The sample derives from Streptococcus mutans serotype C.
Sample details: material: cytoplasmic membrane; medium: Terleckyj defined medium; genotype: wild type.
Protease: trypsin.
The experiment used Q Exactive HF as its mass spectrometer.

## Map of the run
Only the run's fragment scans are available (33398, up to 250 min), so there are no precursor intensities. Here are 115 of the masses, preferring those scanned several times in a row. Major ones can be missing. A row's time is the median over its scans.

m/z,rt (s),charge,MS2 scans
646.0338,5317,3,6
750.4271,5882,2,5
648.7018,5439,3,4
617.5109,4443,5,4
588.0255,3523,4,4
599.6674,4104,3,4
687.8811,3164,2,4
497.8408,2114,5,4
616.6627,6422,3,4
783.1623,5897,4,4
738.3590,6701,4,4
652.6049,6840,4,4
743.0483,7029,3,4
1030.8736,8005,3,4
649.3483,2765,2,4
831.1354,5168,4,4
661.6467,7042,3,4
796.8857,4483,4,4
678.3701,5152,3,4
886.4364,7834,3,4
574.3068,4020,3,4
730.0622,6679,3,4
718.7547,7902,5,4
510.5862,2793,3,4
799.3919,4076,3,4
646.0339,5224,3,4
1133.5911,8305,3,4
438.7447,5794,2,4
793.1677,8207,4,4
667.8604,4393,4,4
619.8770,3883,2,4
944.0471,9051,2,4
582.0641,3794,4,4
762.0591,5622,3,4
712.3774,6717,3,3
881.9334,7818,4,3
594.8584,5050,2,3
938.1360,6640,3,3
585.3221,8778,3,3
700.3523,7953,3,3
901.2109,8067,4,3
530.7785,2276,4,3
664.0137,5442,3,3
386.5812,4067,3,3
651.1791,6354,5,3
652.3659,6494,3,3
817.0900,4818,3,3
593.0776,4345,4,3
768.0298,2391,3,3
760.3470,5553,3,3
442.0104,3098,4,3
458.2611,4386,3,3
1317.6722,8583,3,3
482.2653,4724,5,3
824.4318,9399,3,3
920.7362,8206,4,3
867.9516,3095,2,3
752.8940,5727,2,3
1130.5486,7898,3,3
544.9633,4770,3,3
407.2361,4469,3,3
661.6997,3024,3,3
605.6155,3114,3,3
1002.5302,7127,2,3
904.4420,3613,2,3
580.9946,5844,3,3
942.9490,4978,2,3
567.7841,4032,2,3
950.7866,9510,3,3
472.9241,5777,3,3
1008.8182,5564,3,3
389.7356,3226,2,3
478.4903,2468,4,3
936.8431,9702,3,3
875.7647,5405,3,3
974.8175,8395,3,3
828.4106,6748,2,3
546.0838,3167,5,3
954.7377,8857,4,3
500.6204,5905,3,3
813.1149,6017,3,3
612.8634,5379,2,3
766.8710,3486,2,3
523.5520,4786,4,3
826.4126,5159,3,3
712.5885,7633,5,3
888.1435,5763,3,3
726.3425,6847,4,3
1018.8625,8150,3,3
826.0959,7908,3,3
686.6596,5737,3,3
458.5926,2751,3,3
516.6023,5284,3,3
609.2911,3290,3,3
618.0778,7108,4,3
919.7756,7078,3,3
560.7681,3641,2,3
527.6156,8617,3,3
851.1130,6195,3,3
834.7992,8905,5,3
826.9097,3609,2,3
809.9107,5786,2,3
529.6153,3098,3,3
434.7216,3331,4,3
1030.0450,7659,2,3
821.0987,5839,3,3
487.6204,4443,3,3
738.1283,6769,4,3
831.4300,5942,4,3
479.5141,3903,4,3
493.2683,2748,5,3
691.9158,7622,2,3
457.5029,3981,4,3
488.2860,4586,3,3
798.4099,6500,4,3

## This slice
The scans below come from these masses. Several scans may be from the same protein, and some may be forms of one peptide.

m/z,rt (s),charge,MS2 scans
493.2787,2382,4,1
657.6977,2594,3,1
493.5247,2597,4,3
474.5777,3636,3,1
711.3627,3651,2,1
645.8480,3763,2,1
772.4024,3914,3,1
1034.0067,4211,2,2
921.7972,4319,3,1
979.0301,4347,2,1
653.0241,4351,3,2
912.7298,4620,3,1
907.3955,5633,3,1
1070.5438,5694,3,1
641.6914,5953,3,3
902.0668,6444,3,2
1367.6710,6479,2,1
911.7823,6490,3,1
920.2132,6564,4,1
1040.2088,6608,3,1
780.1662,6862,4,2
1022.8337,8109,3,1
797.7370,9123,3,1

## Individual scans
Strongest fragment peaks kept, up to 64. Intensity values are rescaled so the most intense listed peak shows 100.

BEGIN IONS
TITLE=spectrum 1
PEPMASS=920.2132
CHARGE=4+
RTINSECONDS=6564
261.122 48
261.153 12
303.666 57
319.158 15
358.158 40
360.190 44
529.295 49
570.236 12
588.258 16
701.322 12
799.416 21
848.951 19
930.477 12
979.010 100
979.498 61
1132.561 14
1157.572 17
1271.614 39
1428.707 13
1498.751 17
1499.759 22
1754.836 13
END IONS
Likeliest peptide: DLETEISKLQQESGYPYVVNIDTANRANPIDGK, probability 90%
Protein: Ribonucleoside-diphosphate reductase (SMU_668c, Q8DV42)
Marked peaks:
979.010 → y18 2+
529.295 → y5
261.122 → int YP
360.190 → int PYV
358.158 → b3
1271.614 → y12
1499.759 → y14 M+1
799.416 → y15 2+
848.951 → y16 2+
1498.751 → y14
588.258 → b5
319.158 → y3
1132.561 → y21 2+
930.477 → y17 2+
570.236 → b5-H2O
701.322 → b6

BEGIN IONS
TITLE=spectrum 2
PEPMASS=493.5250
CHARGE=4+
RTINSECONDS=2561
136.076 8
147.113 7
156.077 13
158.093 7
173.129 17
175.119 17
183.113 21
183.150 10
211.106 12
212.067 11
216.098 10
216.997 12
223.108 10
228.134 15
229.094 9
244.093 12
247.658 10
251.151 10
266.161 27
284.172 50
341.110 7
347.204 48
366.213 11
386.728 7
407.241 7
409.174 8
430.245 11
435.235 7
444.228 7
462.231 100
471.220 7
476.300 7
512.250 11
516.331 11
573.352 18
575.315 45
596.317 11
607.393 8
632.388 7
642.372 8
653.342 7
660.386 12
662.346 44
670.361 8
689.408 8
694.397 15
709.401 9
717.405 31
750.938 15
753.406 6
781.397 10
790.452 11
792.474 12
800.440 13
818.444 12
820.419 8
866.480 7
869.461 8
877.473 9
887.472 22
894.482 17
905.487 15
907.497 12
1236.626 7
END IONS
Likeliest peptide: LNNEINRPIN[Deamidated]GQIPLHK, probability 95%
Protein: Ribonucleoside-diphosphate reductase (SMU_668c, Q8DV42)
Marked peaks:
284.172 → y2
266.161 → y2-H2O
750.938 → y13 2+
228.134 → b2
694.397 → y12 2+
211.106 → b2-NH3
792.474 → y7
907.497 → y8
247.658 → y4 2+
607.393 → y5
476.300 → y4-H2O
147.113 → y1
1236.626 → b11
471.220 → b4

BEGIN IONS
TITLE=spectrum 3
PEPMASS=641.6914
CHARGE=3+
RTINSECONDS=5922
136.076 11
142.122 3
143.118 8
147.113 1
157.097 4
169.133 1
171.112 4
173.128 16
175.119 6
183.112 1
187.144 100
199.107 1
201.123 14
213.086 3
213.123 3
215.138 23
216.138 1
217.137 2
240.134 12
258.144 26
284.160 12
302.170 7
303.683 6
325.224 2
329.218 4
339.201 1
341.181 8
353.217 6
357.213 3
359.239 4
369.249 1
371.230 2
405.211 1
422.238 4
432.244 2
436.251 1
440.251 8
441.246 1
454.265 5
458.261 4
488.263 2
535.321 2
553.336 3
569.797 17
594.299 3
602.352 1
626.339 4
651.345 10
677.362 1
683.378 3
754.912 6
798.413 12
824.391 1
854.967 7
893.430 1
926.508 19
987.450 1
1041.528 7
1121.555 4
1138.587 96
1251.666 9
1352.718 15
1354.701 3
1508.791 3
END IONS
Likeliest peptide: TLSLGVTIPDKFYELAR, probability 99%
Protein: Ribonucleoside-diphosphate reductase (SMU_668c, Q8DV42)
Marked peaks:
187.144 → a2
1138.587 → y9
258.144 → int SLG
215.138 → b2
926.508 → y7
569.797 → y9 2+
173.128 → int LS-CO
1352.718 → y11
201.123 → int LS
284.160 → b3-H2O
240.134 → int SLG-H2O
798.413 → y6
136.076 → immonium Y
651.345 → y5
1251.666 → y10
143.118 → int LG-CO
341.181 → int PDK
854.967 → y15 2+
1041.528 → y8
302.170 → b3
175.119 → y1
754.912 → y13 2+
454.265 → b5-H2O
359.239 → y3
626.339 → y10 2+
1121.555 → y9-NH3
157.097 → int GV
171.112 → int LG
553.336 → b6-H2O
357.213 → int SLGV
213.086 → int PD
371.230 → int LSLG
183.112 → int LS-H2O

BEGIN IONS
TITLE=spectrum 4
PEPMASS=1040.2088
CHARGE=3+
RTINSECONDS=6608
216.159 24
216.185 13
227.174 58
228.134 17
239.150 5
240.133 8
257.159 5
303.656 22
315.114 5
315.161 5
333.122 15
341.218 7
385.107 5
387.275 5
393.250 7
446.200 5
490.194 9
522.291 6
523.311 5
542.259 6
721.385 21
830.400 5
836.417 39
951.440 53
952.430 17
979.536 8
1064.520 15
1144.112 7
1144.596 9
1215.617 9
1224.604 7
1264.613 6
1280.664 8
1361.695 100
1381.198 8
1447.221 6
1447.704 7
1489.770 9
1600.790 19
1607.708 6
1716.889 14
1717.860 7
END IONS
Likeliest peptide: IIMSNLC[Carbamidomethyl]SEILQVQKPSLIN[Deamidated]DAQEFVK, probability 99%
Protein: Ribonucleoside-diphosphate reductase (SMU_668c, Q8DV42)
Marked peaks:
1361.695 → y12
227.174 → b2
951.440 → y8
836.417 → y7
721.385 → y6
1600.790 → y14-NH3
228.134 → int NL
333.122 → int MSN
1064.520 → y9
1716.889 → y15
1489.770 → y13
490.194 → int LC[Carbamidomethyl]SE
1215.617 → y21-NH3 2+
1280.664 → y22 2+
1381.198 → y24 2+
979.536 → y17 2+
1144.112 → y20 2+
341.218 → int LQV
393.250 → y3
522.291 → y4
542.259 → b5-NH3
257.159 → int QK
315.114 → int MSN-H2O

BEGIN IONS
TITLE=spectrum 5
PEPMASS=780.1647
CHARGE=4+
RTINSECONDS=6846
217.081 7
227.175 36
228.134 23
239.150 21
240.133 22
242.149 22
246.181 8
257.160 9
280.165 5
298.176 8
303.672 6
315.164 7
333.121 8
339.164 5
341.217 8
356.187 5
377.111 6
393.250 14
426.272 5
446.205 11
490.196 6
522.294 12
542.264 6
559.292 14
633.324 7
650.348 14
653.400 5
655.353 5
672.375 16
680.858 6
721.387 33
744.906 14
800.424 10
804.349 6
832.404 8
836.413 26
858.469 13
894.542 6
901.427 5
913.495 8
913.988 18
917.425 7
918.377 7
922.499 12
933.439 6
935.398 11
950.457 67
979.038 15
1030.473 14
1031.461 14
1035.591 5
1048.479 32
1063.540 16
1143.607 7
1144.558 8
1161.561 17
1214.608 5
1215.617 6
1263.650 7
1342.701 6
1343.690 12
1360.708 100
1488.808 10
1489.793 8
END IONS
Against scan 4, this peptide measures about 0.97 Da lighter. Recurring here: that scan's b2, y3, y4, y6 and y7. Shifted by that mass, divided by the ion's charge: that scan's y8 to 950.457, y9 to 1063.540, y12 to 1360.708, y13 to 1488.808, y17 2+ to 979.038.
Likeliest peptide: IIMSNLC[Carbamidomethyl]SEILQVQKPSLINDAQEFVK, probability 99%
Protein: Ribonucleoside-diphosphate reductase (SMU_668c, Q8DV42)
Marked peaks:
1360.708 → y12
950.457 → y8
227.175 → b2
721.387 → y6
1048.479 → b9
836.413 → y7
228.134 → int NL
242.149 → int LQ
913.988 → y16-NH3 2+
1161.561 → b10
1063.540 → y9
672.375 → b6
979.038 → y17 2+
744.906 → y13 2+
393.250 → y3
650.348 → y5
1030.473 → b9-H2O
1031.461 → b9-NH3
559.292 → b5
858.469 → y15 2+
522.294 → y4
922.499 → y16 2+
1343.690 → y12-NH3
446.205 → int IMSN
1488.808 → y13
800.424 → y14-NH3 2+
257.160 → int QK
333.121 → int MSN
246.181 → y2
832.404 → b7
913.495 → y16-H2O 2+
341.217 → int LQV
298.176 → int PSL
633.324 → y5-NH3
217.081 → int SE
1263.650 → y11
315.164 → int SNL
490.196 → int LC[Carbamidomethyl]SE
542.264 → b5-NH3
1342.701 → y12-H2O
377.111 → int C[Carbamidomethyl]SE
680.858 → y12 2+
901.427 → b8-H2O
655.353 → b6-NH3
426.272 → int KPSL
1035.591 → y18 2+
280.165 → int PSL-H2O

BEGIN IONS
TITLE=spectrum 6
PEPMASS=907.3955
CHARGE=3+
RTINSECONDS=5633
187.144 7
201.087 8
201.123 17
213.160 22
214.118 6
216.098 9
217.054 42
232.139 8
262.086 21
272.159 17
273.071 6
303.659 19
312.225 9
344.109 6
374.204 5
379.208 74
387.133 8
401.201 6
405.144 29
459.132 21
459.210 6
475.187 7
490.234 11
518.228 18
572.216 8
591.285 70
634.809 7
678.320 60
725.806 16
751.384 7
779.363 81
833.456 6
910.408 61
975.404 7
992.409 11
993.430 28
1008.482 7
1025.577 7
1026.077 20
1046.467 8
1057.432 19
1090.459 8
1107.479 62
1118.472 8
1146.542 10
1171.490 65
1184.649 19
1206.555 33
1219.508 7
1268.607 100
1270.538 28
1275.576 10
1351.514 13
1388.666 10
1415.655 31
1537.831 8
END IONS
Likeliest peptide: MGTDISC[Carbamidomethyl]NLGSTNVVNM[Oxidation]MTSPDFGR, probability 98%
Protein: Ribonucleoside-diphosphate reductase (SMU_668c, Q8DV42)
Marked peaks:
779.363 → y7
379.208 → y3
591.285 → y5
1171.490 → y10
1107.479 → y10-CH4SO
910.408 → y8
678.320 → y6
1206.555 → y11-CH4SO
405.144 → b4
1270.538 → y11
262.086 → int NM[Oxidation]
1057.432 → y9
518.228 → b5
201.123 → int IS
992.409 → b9
490.234 → a5
216.098 → int TN
232.139 → y2
387.133 → b4-H2O
1118.472 → b11-H2O
975.404 → b9-NH3
1219.508 → b12-H2O
214.118 → int NV

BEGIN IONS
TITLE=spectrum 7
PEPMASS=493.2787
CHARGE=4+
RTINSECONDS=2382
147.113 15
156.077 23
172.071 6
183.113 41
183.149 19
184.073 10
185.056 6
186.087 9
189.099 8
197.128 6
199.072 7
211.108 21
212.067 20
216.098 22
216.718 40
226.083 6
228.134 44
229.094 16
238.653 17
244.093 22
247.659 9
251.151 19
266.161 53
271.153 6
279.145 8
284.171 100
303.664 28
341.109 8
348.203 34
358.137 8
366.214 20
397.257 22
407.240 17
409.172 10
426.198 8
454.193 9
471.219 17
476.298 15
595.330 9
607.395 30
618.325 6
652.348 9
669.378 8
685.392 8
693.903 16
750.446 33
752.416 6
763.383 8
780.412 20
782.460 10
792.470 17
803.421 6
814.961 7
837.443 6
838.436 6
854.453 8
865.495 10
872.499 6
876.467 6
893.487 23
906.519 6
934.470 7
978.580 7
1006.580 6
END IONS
Compared with scan 2, this peptide measures about 0.99 Da lighter. Recurring here: scan 2's b2, b4, y1, y2, y4 2+, y5 and y7. Shifted by that mass, divided by the ion's charge: that scan's y8 to 906.519, y12 2+ to 693.903, y13 2+ to 750.446.
Likeliest peptide: LNNEINRPINGQIPLHK, probability 99%
Protein: Ribonucleoside-diphosphate reductase (SMU_668c, Q8DV42)
Marked peaks:
284.171 → y2
266.161 → y2-H2O
228.134 → b2
348.203 → int PLH
750.446 → y13 2+
607.395 → y5
397.257 → y3
211.108 → b2-NH3
471.219 → b4
792.470 → y7
693.903 → y12 2+
147.113 → y1
476.298 → y4-H2O
247.659 → y4 2+
454.193 → b4-NH3
854.453 → b7
685.392 → y12-NH3 2+
358.137 → int NNE
934.470 → b8-NH3
814.961 → y14 2+
906.519 → y8
618.325 → b11 2+

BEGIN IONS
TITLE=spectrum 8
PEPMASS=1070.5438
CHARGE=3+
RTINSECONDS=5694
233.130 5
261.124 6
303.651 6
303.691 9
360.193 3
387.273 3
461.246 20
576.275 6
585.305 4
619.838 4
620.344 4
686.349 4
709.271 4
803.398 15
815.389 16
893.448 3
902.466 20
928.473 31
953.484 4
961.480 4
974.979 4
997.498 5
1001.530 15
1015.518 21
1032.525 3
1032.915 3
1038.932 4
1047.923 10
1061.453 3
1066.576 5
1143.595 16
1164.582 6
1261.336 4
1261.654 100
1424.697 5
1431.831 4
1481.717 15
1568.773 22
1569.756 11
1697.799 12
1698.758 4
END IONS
Likeliest peptide: ARDLETEISKLQQESGYPYVVNIDTANR, probability 99%
Protein: Ribonucleoside-diphosphate reductase (SMU_668c, Q8DV42)
Marked peaks:
1261.654 → y11
928.473 → b8
1568.773 → y14
1015.518 → b9
461.246 → y4
902.466 → y8
815.389 → b7
1143.595 → b10
803.398 → y7
1001.530 → y9
1481.717 → y13
1697.799 → y15
261.124 → int YP
576.275 → y5
1164.582 → y10
233.130 → int YP-CO
997.498 → b9-H2O
1424.697 → y12
585.305 → b5
686.349 → b6
620.344 → b11-NH3 2+
619.838 → b11-H2O 2+
974.979 → b17 2+
893.448 → b16 2+
360.193 → y3

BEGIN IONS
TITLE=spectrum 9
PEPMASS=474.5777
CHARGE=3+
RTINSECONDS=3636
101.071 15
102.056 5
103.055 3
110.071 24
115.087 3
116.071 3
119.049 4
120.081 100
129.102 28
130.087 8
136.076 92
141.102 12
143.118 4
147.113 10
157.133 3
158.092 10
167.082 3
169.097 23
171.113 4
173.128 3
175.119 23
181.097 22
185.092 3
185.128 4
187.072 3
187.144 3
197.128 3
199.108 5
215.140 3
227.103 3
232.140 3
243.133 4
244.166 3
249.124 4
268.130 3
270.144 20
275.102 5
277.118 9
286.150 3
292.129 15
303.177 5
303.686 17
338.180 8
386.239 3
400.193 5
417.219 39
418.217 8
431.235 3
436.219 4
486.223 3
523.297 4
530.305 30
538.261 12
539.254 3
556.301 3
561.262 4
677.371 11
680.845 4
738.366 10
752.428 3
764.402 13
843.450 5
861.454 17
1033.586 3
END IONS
Likeliest peptide: YQPATPSFLNAGR, probability 99%
Protein: Ribonucleoside-diphosphate reductase (SMU_668c, Q8DV42)
Marked peaks:
120.081 → immonium F
136.076 → immonium Y
417.219 → y4
530.305 → y5
175.119 → y1
169.097 → int PA
181.097 → int TP-H2O
270.144 → int PAT
861.454 → y8
292.129 → b2
101.071 → immonium Q
764.402 → y7
141.102 → int PA-CO
677.371 → y6
158.092 → y1-NH3
199.108 → int TP
303.177 → y3
400.193 → y4-NH3
275.102 → b2-NH3
843.450 → y8-H2O
171.113 → int TP-CO
561.262 → b5
232.140 → y2
185.092 → int PS
286.150 → y3-NH3
167.082 → int PS-H2O
431.235 → y8 2+

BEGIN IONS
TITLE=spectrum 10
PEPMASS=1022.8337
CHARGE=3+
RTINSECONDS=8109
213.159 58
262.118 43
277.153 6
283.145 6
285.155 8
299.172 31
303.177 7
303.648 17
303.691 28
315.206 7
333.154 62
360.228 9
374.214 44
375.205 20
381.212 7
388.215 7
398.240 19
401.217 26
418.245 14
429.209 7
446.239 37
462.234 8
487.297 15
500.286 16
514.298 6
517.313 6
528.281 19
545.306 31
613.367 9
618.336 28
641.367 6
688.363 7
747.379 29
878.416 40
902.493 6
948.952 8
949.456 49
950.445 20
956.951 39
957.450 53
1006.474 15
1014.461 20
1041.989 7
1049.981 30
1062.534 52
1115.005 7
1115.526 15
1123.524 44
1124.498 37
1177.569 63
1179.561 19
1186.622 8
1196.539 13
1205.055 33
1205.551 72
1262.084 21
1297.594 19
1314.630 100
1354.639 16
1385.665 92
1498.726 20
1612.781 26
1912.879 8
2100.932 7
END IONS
Likeliest peptide: VLFNALYFADGNENLAHDLAMEMIAQR, probability 99%
Protein: Ribonucleoside-diphosphate reductase (SMU_668c, Q8DV42)
Marked peaks:
1314.630 → y11
1385.665 → y12
1205.551 → y21 2+ M+1
1177.569 → y10
333.154 → int FNA
213.159 → b2
957.450 → y17 2+ M+1
1062.534 → y9
949.456 → y8
374.214 → y3
1123.524 → y20 2+
262.118 → int FN
878.416 → y7
956.951 → y17 2+
446.239 → int LFNA
1205.055 → y21 2+
299.172 → int NAL
545.306 → b5
1049.981 → y19 2+
747.379 → y6
618.336 → y5
1612.781 → y14
1498.726 → y13
1014.461 → y18 2+
528.281 → b5-NH3
1297.594 → y11-NH3
487.297 → y4
1196.539 → y21-NH3 2+
360.228 → b3
1912.879 → y17
462.234 → int NALY
1115.005 → y20-NH3 2+
303.177 → y2
517.313 → a5
277.153 → int LY
641.367 → b6-NH3

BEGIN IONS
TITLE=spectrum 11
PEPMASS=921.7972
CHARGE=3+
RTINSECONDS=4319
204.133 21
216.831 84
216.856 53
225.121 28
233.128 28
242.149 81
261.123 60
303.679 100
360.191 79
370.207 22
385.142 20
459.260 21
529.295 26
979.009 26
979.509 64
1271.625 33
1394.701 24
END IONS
Likeliest peptide: LQQESGYPYVVNIDTANRANPIDGK at M+1, probability 90%
Protein: Ribonucleoside-diphosphate reductase (SMU_668c, Q8DV42)
Marked peaks:
242.149 → b2
360.191 → int PYV
979.509 → y18 2+ M+1
1271.625 → y12
225.121 → b2-NH3
529.295 → y5
979.009 → y18 2+
370.207 → b3
204.133 → y2
459.260 → int PYVV

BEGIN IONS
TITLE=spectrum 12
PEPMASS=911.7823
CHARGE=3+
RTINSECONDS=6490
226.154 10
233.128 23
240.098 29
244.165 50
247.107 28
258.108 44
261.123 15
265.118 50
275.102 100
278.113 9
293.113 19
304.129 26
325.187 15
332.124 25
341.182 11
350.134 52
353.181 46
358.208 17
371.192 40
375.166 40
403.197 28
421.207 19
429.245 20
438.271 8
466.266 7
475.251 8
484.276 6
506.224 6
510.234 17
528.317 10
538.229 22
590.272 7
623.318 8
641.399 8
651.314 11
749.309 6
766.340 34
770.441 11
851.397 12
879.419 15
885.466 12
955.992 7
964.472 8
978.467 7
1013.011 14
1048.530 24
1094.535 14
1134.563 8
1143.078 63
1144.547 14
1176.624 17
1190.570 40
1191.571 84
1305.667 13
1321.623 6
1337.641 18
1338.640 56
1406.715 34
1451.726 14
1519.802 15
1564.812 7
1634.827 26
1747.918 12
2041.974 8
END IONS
Likeliest peptide: EYGVPYNYLDITEKYDELVANPK, probability 99%
Protein: Ribonucleoside-diphosphate reductase (SMU_668c, Q8DV42)
Marked peaks:
275.102 → b2-H2O
1143.078 → y19 2+
350.134 → b3
244.165 → y2
265.118 → a2
375.166 → int PYN
766.340 → int PYNYLD
1406.715 → y12
403.197 → int EKY-H2O
1634.827 → y14
332.124 → b3-H2O
1048.530 → y9
233.128 → int PY-CO
538.229 → int PYNY
429.245 → y4
293.113 → b2
421.207 → int EKY
358.208 → y3
1176.624 → y10
261.123 → int PY
1519.802 → y13
1013.011 → y17 2+
1094.535 → y18 2+
1305.667 → y11
885.466 → y8
1747.918 → y15
770.441 → y7
651.314 → int PYNYL
341.182 → y3-NH3
528.317 → y5
226.154 → y2-H2O
278.113 → int YN
641.399 → y6
1134.563 → y19-NH3 2+
955.992 → y16 2+
506.224 → int NYLD

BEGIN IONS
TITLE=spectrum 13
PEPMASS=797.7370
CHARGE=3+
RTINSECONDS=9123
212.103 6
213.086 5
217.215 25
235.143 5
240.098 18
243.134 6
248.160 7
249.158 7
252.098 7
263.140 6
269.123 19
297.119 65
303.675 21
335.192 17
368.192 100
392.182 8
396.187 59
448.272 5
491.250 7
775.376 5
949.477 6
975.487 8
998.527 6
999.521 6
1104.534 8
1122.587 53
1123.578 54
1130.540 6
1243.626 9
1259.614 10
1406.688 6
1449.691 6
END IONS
Likeliest peptide: [Gln->pyro-Glu]-QGAGVVYLDVFHPDIMAFLSTK, probability 90%
Protein: Ribonucleoside-diphosphate reductase (SMU_668c, Q8DV42)
Marked peaks:
368.192 → a5
297.119 → b4
396.187 → b5
1122.587 → y10
269.123 → a4
240.098 → b3
335.192 → y3
392.182 → int YLD
248.160 → y2
491.250 → int VYLD
263.140 → int VY
212.103 → a3
235.143 → int VY-CO
213.086 → int PD
448.272 → y4

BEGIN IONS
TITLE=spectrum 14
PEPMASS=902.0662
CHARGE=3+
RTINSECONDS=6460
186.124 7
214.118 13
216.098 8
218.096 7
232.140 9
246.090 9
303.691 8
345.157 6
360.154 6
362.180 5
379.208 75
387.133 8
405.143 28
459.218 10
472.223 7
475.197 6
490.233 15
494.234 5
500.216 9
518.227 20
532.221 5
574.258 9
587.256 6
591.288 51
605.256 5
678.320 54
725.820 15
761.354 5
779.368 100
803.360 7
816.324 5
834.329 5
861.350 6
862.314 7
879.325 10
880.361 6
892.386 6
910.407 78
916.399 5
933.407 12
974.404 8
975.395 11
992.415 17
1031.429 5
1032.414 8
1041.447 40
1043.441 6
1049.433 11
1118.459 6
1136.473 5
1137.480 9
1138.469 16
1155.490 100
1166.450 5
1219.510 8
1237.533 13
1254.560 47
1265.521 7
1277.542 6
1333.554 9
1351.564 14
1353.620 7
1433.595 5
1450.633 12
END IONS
Relative to scan 6, this peptide measures about 15.99 Da lighter. The peaks in common include scan 6's b5, b9, y2, y3, y5, y6, y7 and y8. Moved by the same mass: that scan's y9 to 1041.447, y10 to 1155.490, y11 to 1254.560.
Likeliest peptide: MGTDISC[Carbamidomethyl]NLGSTNVVNMMTSPDFGR, probability 98%
Protein: Ribonucleoside-diphosphate reductase (SMU_668c, Q8DV42)
Marked peaks:
1155.490 → y10
779.368 → y7
910.407 → y8
379.208 → y3
678.320 → y6
591.288 → y5
1254.560 → y11
1041.447 → y9
405.143 → b4
518.227 → b5
992.415 → b9
1138.469 → y10-NH3
725.820 → y13-NH3 2+
490.233 → a5
1351.564 → b13
214.118 → int NV
1450.633 → b14
975.395 → b9-NH3
1049.433 → b10
879.325 → b8
246.090 → int NM
232.140 → y2
574.258 → y5-NH3
500.216 → b5-H2O
1137.480 → y10-H2O
1333.554 → b13-H2O
216.098 → int TN
1219.510 → b12-H2O
1032.414 → b10-NH3
387.133 → b4-H2O
974.404 → b9-H2O
186.124 → int NV-CO
1353.620 → y12
218.096 → int NM-CO
1118.459 → b11-H2O
345.157 → int VNM
475.197 → int ISC[Carbamidomethyl]N
360.154 → int PDF
1433.595 → b14-NH3
605.256 → b6
1136.473 → b11
761.354 → y7-H2O
362.180 → y3-NH3
494.234 → y4
1031.429 → b10-H2O

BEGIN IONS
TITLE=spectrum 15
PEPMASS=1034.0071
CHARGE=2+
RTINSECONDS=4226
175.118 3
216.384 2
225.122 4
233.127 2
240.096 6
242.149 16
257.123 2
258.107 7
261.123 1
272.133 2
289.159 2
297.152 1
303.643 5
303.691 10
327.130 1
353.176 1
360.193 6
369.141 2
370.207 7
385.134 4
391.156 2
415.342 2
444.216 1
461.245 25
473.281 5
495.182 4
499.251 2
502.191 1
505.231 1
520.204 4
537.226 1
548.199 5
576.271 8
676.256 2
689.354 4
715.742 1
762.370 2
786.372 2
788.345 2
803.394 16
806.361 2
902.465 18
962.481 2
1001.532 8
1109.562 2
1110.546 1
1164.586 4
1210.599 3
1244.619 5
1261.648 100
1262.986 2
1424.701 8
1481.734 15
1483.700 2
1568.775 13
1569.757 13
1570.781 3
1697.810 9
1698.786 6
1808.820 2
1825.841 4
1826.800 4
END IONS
Compared with scan 8, this peptide measures about 1142.61 Da lighter. Recurring here: that scan's y8, y9, y10, y11, y12, y13, y14 and y15.
Likeliest peptide: LQQESGYPYVVNIDTANR, probability 99%
Protein: Ribonucleoside-diphosphate reductase (SMU_668c, Q8DV42)
Marked peaks:
1261.648 → y11
461.245 → y4
902.465 → y8
803.394 → y7
242.149 → b2
1481.734 → y13
1568.775 → y14
1697.810 → y15
576.271 → y5
1001.532 → y9
1424.701 → y12
370.207 → b3
258.107 → int QE
360.193 → y3
240.096 → int QE-H2O
1244.619 → y11-NH3
689.354 → y6
225.122 → b2-NH3
1825.841 → y16
1164.586 → y10
175.118 → y1
788.345 → b7-H2O
257.123 → int QQ
272.133 → y2-NH3
233.127 → int YP-CO
499.251 → b4
786.372 → y7-NH3
806.361 → b7
289.159 → y2
1808.820 → y16-NH3
261.123 → int YP
353.176 → b3-NH3
444.216 → y4-NH3

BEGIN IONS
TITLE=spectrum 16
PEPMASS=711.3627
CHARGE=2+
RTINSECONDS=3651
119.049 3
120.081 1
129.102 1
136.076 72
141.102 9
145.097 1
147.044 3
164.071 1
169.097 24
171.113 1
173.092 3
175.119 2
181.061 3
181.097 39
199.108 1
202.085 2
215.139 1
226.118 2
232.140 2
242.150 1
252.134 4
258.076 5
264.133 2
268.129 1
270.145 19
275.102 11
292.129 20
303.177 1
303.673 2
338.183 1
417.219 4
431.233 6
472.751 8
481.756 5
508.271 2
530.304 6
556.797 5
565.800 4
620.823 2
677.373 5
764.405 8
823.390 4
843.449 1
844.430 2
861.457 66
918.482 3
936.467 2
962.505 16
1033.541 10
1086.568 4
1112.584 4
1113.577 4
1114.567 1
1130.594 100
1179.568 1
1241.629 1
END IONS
The same neutral mass as scan 9, at another charge and at about the same time. Recurring here: that scan's y2, y3, y4, y5, y6, y7, y8 and y8 2+.
Likeliest peptide: YQPATPSFLNAGR, probability 99%
Protein: Ribonucleoside-diphosphate reductase (SMU_668c, Q8DV42)
Marked peaks:
1130.594 → y11
136.076 → immonium Y
861.457 → y8
181.097 → int TP-H2O
169.097 → int PA
292.129 → b2
270.145 → int PAT
962.505 → y9
275.102 → b2-NH3
1033.541 → y10
141.102 → int PA-CO
472.751 → y9-H2O 2+
764.405 → y7
431.233 → y8 2+
530.304 → y5
677.373 → y6
556.797 → y11-H2O 2+
481.756 → y9 2+
565.800 → y11 2+
1113.577 → y11-NH3
252.134 → int PAT-H2O
1112.584 → y11-H2O
417.219 → y4
173.092 → int AT
264.133 → a2
226.118 → int QP
844.430 → y8-NH3
508.271 → y10-H2O 2+
175.119 → y1
232.140 → y2
620.823 → y12-H2O 2+
1241.629 → y12-NH3
843.449 → y8-H2O
303.177 → y3
120.081 → immonium F
145.097 → int AT-CO
171.113 → int TP-CO
199.108 → int TP

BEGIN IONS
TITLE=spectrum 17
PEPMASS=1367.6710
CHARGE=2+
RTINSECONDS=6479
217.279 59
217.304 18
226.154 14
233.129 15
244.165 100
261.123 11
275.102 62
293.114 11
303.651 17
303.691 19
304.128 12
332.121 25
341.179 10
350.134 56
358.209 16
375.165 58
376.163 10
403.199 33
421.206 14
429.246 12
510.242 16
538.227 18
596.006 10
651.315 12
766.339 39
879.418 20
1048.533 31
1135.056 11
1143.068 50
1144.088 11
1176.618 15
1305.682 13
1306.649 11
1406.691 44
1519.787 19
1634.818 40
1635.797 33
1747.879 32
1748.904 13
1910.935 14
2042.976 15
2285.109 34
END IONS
Likeliest peptide: EYGVPYNYLDITEKYDELVANPK at M+1, probability 99%
Protein: Ribonucleoside-diphosphate reductase (SMU_668c, Q8DV42)
Marked peaks:
244.165 → y2
275.102 → b2-H2O
375.165 → int PYN
350.134 → b3
1143.068 → y19 2+
1406.691 → y12
1634.818 → y14
766.339 → int PYNYLD
2285.109 → y19
403.199 → int EKY-H2O
1747.879 → y15
1048.533 → y9
332.121 → b3-H2O
1519.787 → y13
538.227 → int PYNY
358.209 → y3
233.129 → int PY-CO
1176.618 → y10
226.154 → y2-H2O
421.206 → int EKY
1305.682 → y11
429.246 → y4
651.315 → int PYNYL
261.123 → int PY
293.114 → b2
341.179 → y3-NH3

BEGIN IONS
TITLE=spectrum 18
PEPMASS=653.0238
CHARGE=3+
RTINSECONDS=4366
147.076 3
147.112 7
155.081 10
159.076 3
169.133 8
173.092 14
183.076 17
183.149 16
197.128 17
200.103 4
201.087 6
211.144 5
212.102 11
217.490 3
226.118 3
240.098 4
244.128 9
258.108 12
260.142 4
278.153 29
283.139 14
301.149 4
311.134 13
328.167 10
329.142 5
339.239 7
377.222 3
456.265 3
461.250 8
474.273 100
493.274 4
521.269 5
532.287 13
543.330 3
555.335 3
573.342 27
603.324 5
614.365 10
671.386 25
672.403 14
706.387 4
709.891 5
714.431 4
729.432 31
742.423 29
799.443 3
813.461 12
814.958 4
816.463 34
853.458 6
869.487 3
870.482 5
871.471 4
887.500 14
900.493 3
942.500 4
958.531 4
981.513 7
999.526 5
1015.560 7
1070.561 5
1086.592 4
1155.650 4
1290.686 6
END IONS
Likeliest peptide: EAGAPIKGFAGAASGVVPVMK, probability 99%
Protein: Ribonucleoside-diphosphate reductase (SMU_668c, Q8DV42)
Marked peaks:
474.273 → y4
816.463 → y8
729.432 → y7
278.153 → y2
573.342 → y5
183.076 → b2-H2O
197.128 → int VP
183.149 → int PI-CO
173.092 → a2
672.403 → y6
887.500 → y9
311.134 → b4-H2O
258.108 → b3
614.365 → int PIKGFA
328.167 → int PVM
244.128 → int SGV
169.133 → int VP-CO
981.513 → b11-H2O
147.112 → y1
1015.560 → y11
339.239 → int PIK
201.087 → b2
1290.686 → y14
853.458 → b9-H2O
999.526 → b11
211.144 → int PI
521.269 → b6-H2O
329.142 → b4
870.482 → y9-NH3
1070.561 → b12
709.891 → y15 2+
706.387 → b8-H2O
1086.592 → y12
301.149 → a4
240.098 → b3-H2O
260.142 → y2-H2O
814.958 → y17 2+
871.471 → b9
200.103 → int AGA
958.531 → y10
942.500 → b10
226.118 → int GAP
543.330 → int PIKGF
456.265 → y4-H2O
799.443 → y8-NH3
869.487 → y9-H2O
159.076 → int AS
377.222 → y3

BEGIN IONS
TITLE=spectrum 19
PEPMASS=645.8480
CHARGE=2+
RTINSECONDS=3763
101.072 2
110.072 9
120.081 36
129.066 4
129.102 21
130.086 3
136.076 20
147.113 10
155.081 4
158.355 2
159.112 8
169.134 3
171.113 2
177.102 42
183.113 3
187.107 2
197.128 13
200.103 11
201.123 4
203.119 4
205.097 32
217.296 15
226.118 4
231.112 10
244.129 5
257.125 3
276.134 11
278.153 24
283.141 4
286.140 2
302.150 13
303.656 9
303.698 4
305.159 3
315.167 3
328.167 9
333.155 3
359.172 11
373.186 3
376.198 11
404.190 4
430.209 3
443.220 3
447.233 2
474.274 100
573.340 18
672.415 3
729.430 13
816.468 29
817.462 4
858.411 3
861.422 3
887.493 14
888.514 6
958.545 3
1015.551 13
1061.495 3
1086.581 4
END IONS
Against scan 18, this peptide measures about 666.37 Da lighter. The peaks in common include scan 18's y5, y6, y7, y8, y9, y10, y11 and y12. Moved by the same mass: that scan's b9 to 205.097 (b2 here), b10 to 276.134 (b3 here), b11 to 333.155 (b4 here), b12 to 404.190 (b5 here).
Likeliest peptide: GFAGAASGVVPVMK, probability 99%
Protein: Ribonucleoside-diphosphate reductase (SMU_668c, Q8DV42)
Marked peaks:
474.274 → y4
177.102 → a2
120.081 → immonium F
205.097 → b2
816.468 → y8
278.153 → y2
129.102 → y1-H2O
573.340 → y5
887.493 → y9
197.128 → int VP
729.430 → y7
1015.551 → y11
376.198 → a5
276.134 → b3
200.103 → int AGA
147.113 → y1
328.167 → int PVM
244.129 → int SGV
129.066 → int AG
404.190 → b5
1086.581 → y12
226.118 → int SGV-H2O
305.159 → a4
169.134 → int VP-CO
130.086 → y1-NH3
672.415 → y6
333.155 → b4
315.167 → int ASGV
958.545 → y10
101.072 → int AG-CO

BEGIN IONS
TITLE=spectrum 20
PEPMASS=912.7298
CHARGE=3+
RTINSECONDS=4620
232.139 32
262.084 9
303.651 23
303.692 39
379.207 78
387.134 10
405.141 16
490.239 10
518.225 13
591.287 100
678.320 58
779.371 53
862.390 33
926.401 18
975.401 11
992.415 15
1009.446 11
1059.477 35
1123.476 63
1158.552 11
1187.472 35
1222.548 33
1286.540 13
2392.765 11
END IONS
Against scan 6, the neutral mass is about 16.00 Da heavier. The peaks in common include scan 6's b4, b5, b9, y2, y3, y5, y6 and y7. Moved by the same mass: scan 6's y8 to 926.401, y10 to 1187.472, y11 to 1286.540.
Likeliest peptide: MGTDISC[Carbamidomethyl]NLGSTNVVNM[Oxidation]M[Oxidation]TSPDFGR, probability 90%
Protein: Ribonucleoside-diphosphate reductase (SMU_668c, Q8DV42)
Marked peaks:
591.287 → y5
379.207 → y3
1123.476 → y10-CH4SO
678.320 → y6
779.371 → y7
1187.472 → y10
1222.548 → y11-CH4SO
232.139 → y2
926.401 → y8
405.141 → b4
992.415 → b9
518.225 → b5
1286.540 → y11
387.134 → b4-H2O
262.084 → int NM[Oxidation]

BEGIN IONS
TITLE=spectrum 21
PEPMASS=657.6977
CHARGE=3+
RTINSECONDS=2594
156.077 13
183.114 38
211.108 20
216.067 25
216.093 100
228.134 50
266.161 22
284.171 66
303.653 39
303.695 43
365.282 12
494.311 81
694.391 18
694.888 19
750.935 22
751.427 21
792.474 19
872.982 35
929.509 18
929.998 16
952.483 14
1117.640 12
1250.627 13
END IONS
The same neutral mass as scan 2, in a different charge state. The peaks in common include scan 2's b2, y2, y7, y12 2+ and y13 2+.
Likeliest peptide: LNNEINRPIN[Deamidated]GQIPLHK, probability 90%
Protein: Ribonucleoside-diphosphate reductase (SMU_668c, Q8DV42)
Marked peaks:
494.311 → y4
284.171 → y2
228.134 → b2
266.161 → y2-H2O
750.935 → y13 2+
211.108 → b2-NH3
792.474 → y7
694.888 → y12 2+ M+1
694.391 → y12 2+
929.509 → y16 2+
1117.640 → y10

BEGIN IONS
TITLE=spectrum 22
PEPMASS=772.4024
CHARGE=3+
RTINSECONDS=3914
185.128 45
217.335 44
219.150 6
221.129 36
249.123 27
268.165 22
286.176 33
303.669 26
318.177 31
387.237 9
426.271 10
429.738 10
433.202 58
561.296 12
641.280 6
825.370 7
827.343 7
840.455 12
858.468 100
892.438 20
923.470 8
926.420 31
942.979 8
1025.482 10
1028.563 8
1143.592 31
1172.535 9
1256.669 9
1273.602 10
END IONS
Likeliest peptide: ALTFVTDSSHIDAVPSIKN[Deamidated]GNK, probability 90%
Protein: Ribonucleoside-diphosphate reductase (SMU_668c, Q8DV42)
Marked peaks:
858.468 → y8
433.202 → y4
185.128 → b2
221.129 → int TF-CO
286.176 → b3
1143.592 → y11
318.177 → y3
249.123 → int TF
268.165 → b3-H2O
892.438 → y17 2+
840.455 → y8-H2O
561.296 → y5
429.738 → y8 2+
426.271 → int PSIK
1256.669 → y12
1028.563 → y10

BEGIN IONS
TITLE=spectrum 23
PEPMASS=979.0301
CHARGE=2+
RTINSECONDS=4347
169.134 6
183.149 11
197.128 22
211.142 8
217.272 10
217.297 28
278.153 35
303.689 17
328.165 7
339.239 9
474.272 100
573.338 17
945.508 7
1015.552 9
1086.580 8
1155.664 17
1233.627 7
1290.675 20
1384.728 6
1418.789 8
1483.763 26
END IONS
Same neutral mass as scan 18, in a different charge state and at about the same time. Shared peaks include that scan's y2, y4, y5, y11, y12 and y14.
Likeliest peptide: EAGAPIKGFAGAASGVVPVMK, probability 90%
Protein: Ribonucleoside-diphosphate reductase (SMU_668c, Q8DV42)
Marked peaks:
474.272 → y4
278.153 → y2
1483.763 → b17
197.128 → int VP
1290.675 → y14
573.338 → y5
183.149 → int PI-CO
1015.552 → y11
339.239 → int PIK
1418.789 → y15
211.142 → int PI
1086.580 → y12
328.165 → int PVM
1384.728 → b16
169.134 → int VP-CO

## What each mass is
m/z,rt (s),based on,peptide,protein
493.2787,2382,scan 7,LNNEINRPINGQIPLHK,Ribonucleoside-diphosphate reductase (Q8DV42)
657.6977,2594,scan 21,LNNEINRPIN[Deamidated]GQIPLHK,Ribonucleoside-diphosphate reductase (Q8DV42)
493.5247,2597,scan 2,LNNEINRPIN[Deamidated]GQIPLHK,Ribonucleoside-diphosphate reductase (Q8DV42)
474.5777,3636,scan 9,YQPATPSFLNAGR,Ribonucleoside-diphosphate reductase (Q8DV42)
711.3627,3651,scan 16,YQPATPSFLNAGR,Ribonucleoside-diphosphate reductase (Q8DV42)
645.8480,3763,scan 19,GFAGAASGVVPVMK,Ribonucleoside-diphosphate reductase (Q8DV42)
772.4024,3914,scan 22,ALTFVTDSSHIDAVPSIKN[Deamidated]GNK,Ribonucleoside-diphosphate reductase (Q8DV42)
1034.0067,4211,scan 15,LQQESGYPYVVNIDTANR,Ribonucleoside-diphosphate reductase (Q8DV42)
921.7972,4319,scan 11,LQQESGYPYVVNIDTANRANPIDGK at M+1,Ribonucleoside-diphosphate reductase (Q8DV42)
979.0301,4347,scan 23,EAGAPIKGFAGAASGVVPVMK,Ribonucleoside-diphosphate reductase (Q8DV42)
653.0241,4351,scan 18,EAGAPIKGFAGAASGVVPVMK,Ribonucleoside-diphosphate reductase (Q8DV42)
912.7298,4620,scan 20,MGTDISC[Carbamidomethyl]NLGSTNVVNM[Oxidation]M[Oxidation]TSPDFGR,Ribonucleoside-diphosphate reductase (Q8DV42)
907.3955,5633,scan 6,MGTDISC[Carbamidomethyl]NLGSTNVVNM[Oxidation]MTSPDFGR,Ribonucleoside-diphosphate reductase (Q8DV42)
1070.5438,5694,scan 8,ARDLETEISKLQQESGYPYVVNIDTANR,Ribonucleoside-diphosphate reductase (Q8DV42)
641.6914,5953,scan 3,TLSLGVTIPDKFYELAR,Ribonucleoside-diphosphate reductase (Q8DV42)
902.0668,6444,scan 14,MGTDISC[Carbamidomethyl]NLGSTNVVNMMTSPDFGR,Ribonucleoside-diphosphate reductase (Q8DV42)
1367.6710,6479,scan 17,EYGVPYNYLDITEKYDELVANPK at M+1,Ribonucleoside-diphosphate reductase (Q8DV42)
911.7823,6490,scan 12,EYGVPYNYLDITEKYDELVANPK,Ribonucleoside-diphosphate reductase (Q8DV42)
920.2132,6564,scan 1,DLETEISKLQQESGYPYVVNIDTANRANPIDGK,Ribonucleoside-diphosphate reductase (Q8DV42)
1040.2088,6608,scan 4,IIMSNLC[Carbamidomethyl]SEILQVQKPSLIN[Deamidated]DAQEFVK,Ribonucleoside-diphosphate reductase (Q8DV42)
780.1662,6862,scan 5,IIMSNLC[Carbamidomethyl]SEILQVQKPSLINDAQEFVK,Ribonucleoside-diphosphate reductase (Q8DV42)
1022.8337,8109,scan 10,VLFNALYFADGNENLAHDLAMEMIAQR,Ribonucleoside-diphosphate reductase (Q8DV42)
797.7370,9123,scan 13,[Gln->pyro-Glu]-QGAGVVYLDVFHPDIMAFLSTK,Ribonucleoside-diphosphate reductase (Q8DV42)

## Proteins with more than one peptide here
- Scans 1, 2, 3, 4, 5, 6, 7, 8, 9, 10, 11, 12, 13, 14, 15, 16, 17, 18, 19, 20, 21, 22 and 23: 15 peptides of Ribonucleoside-diphosphate reductase (SMU_668c, Q8DV42). These scans cover residues 14-30, 124-163, 210-230, 246-267, 279-295, 311-333, 341-427 and 435-456 of its 719 residues.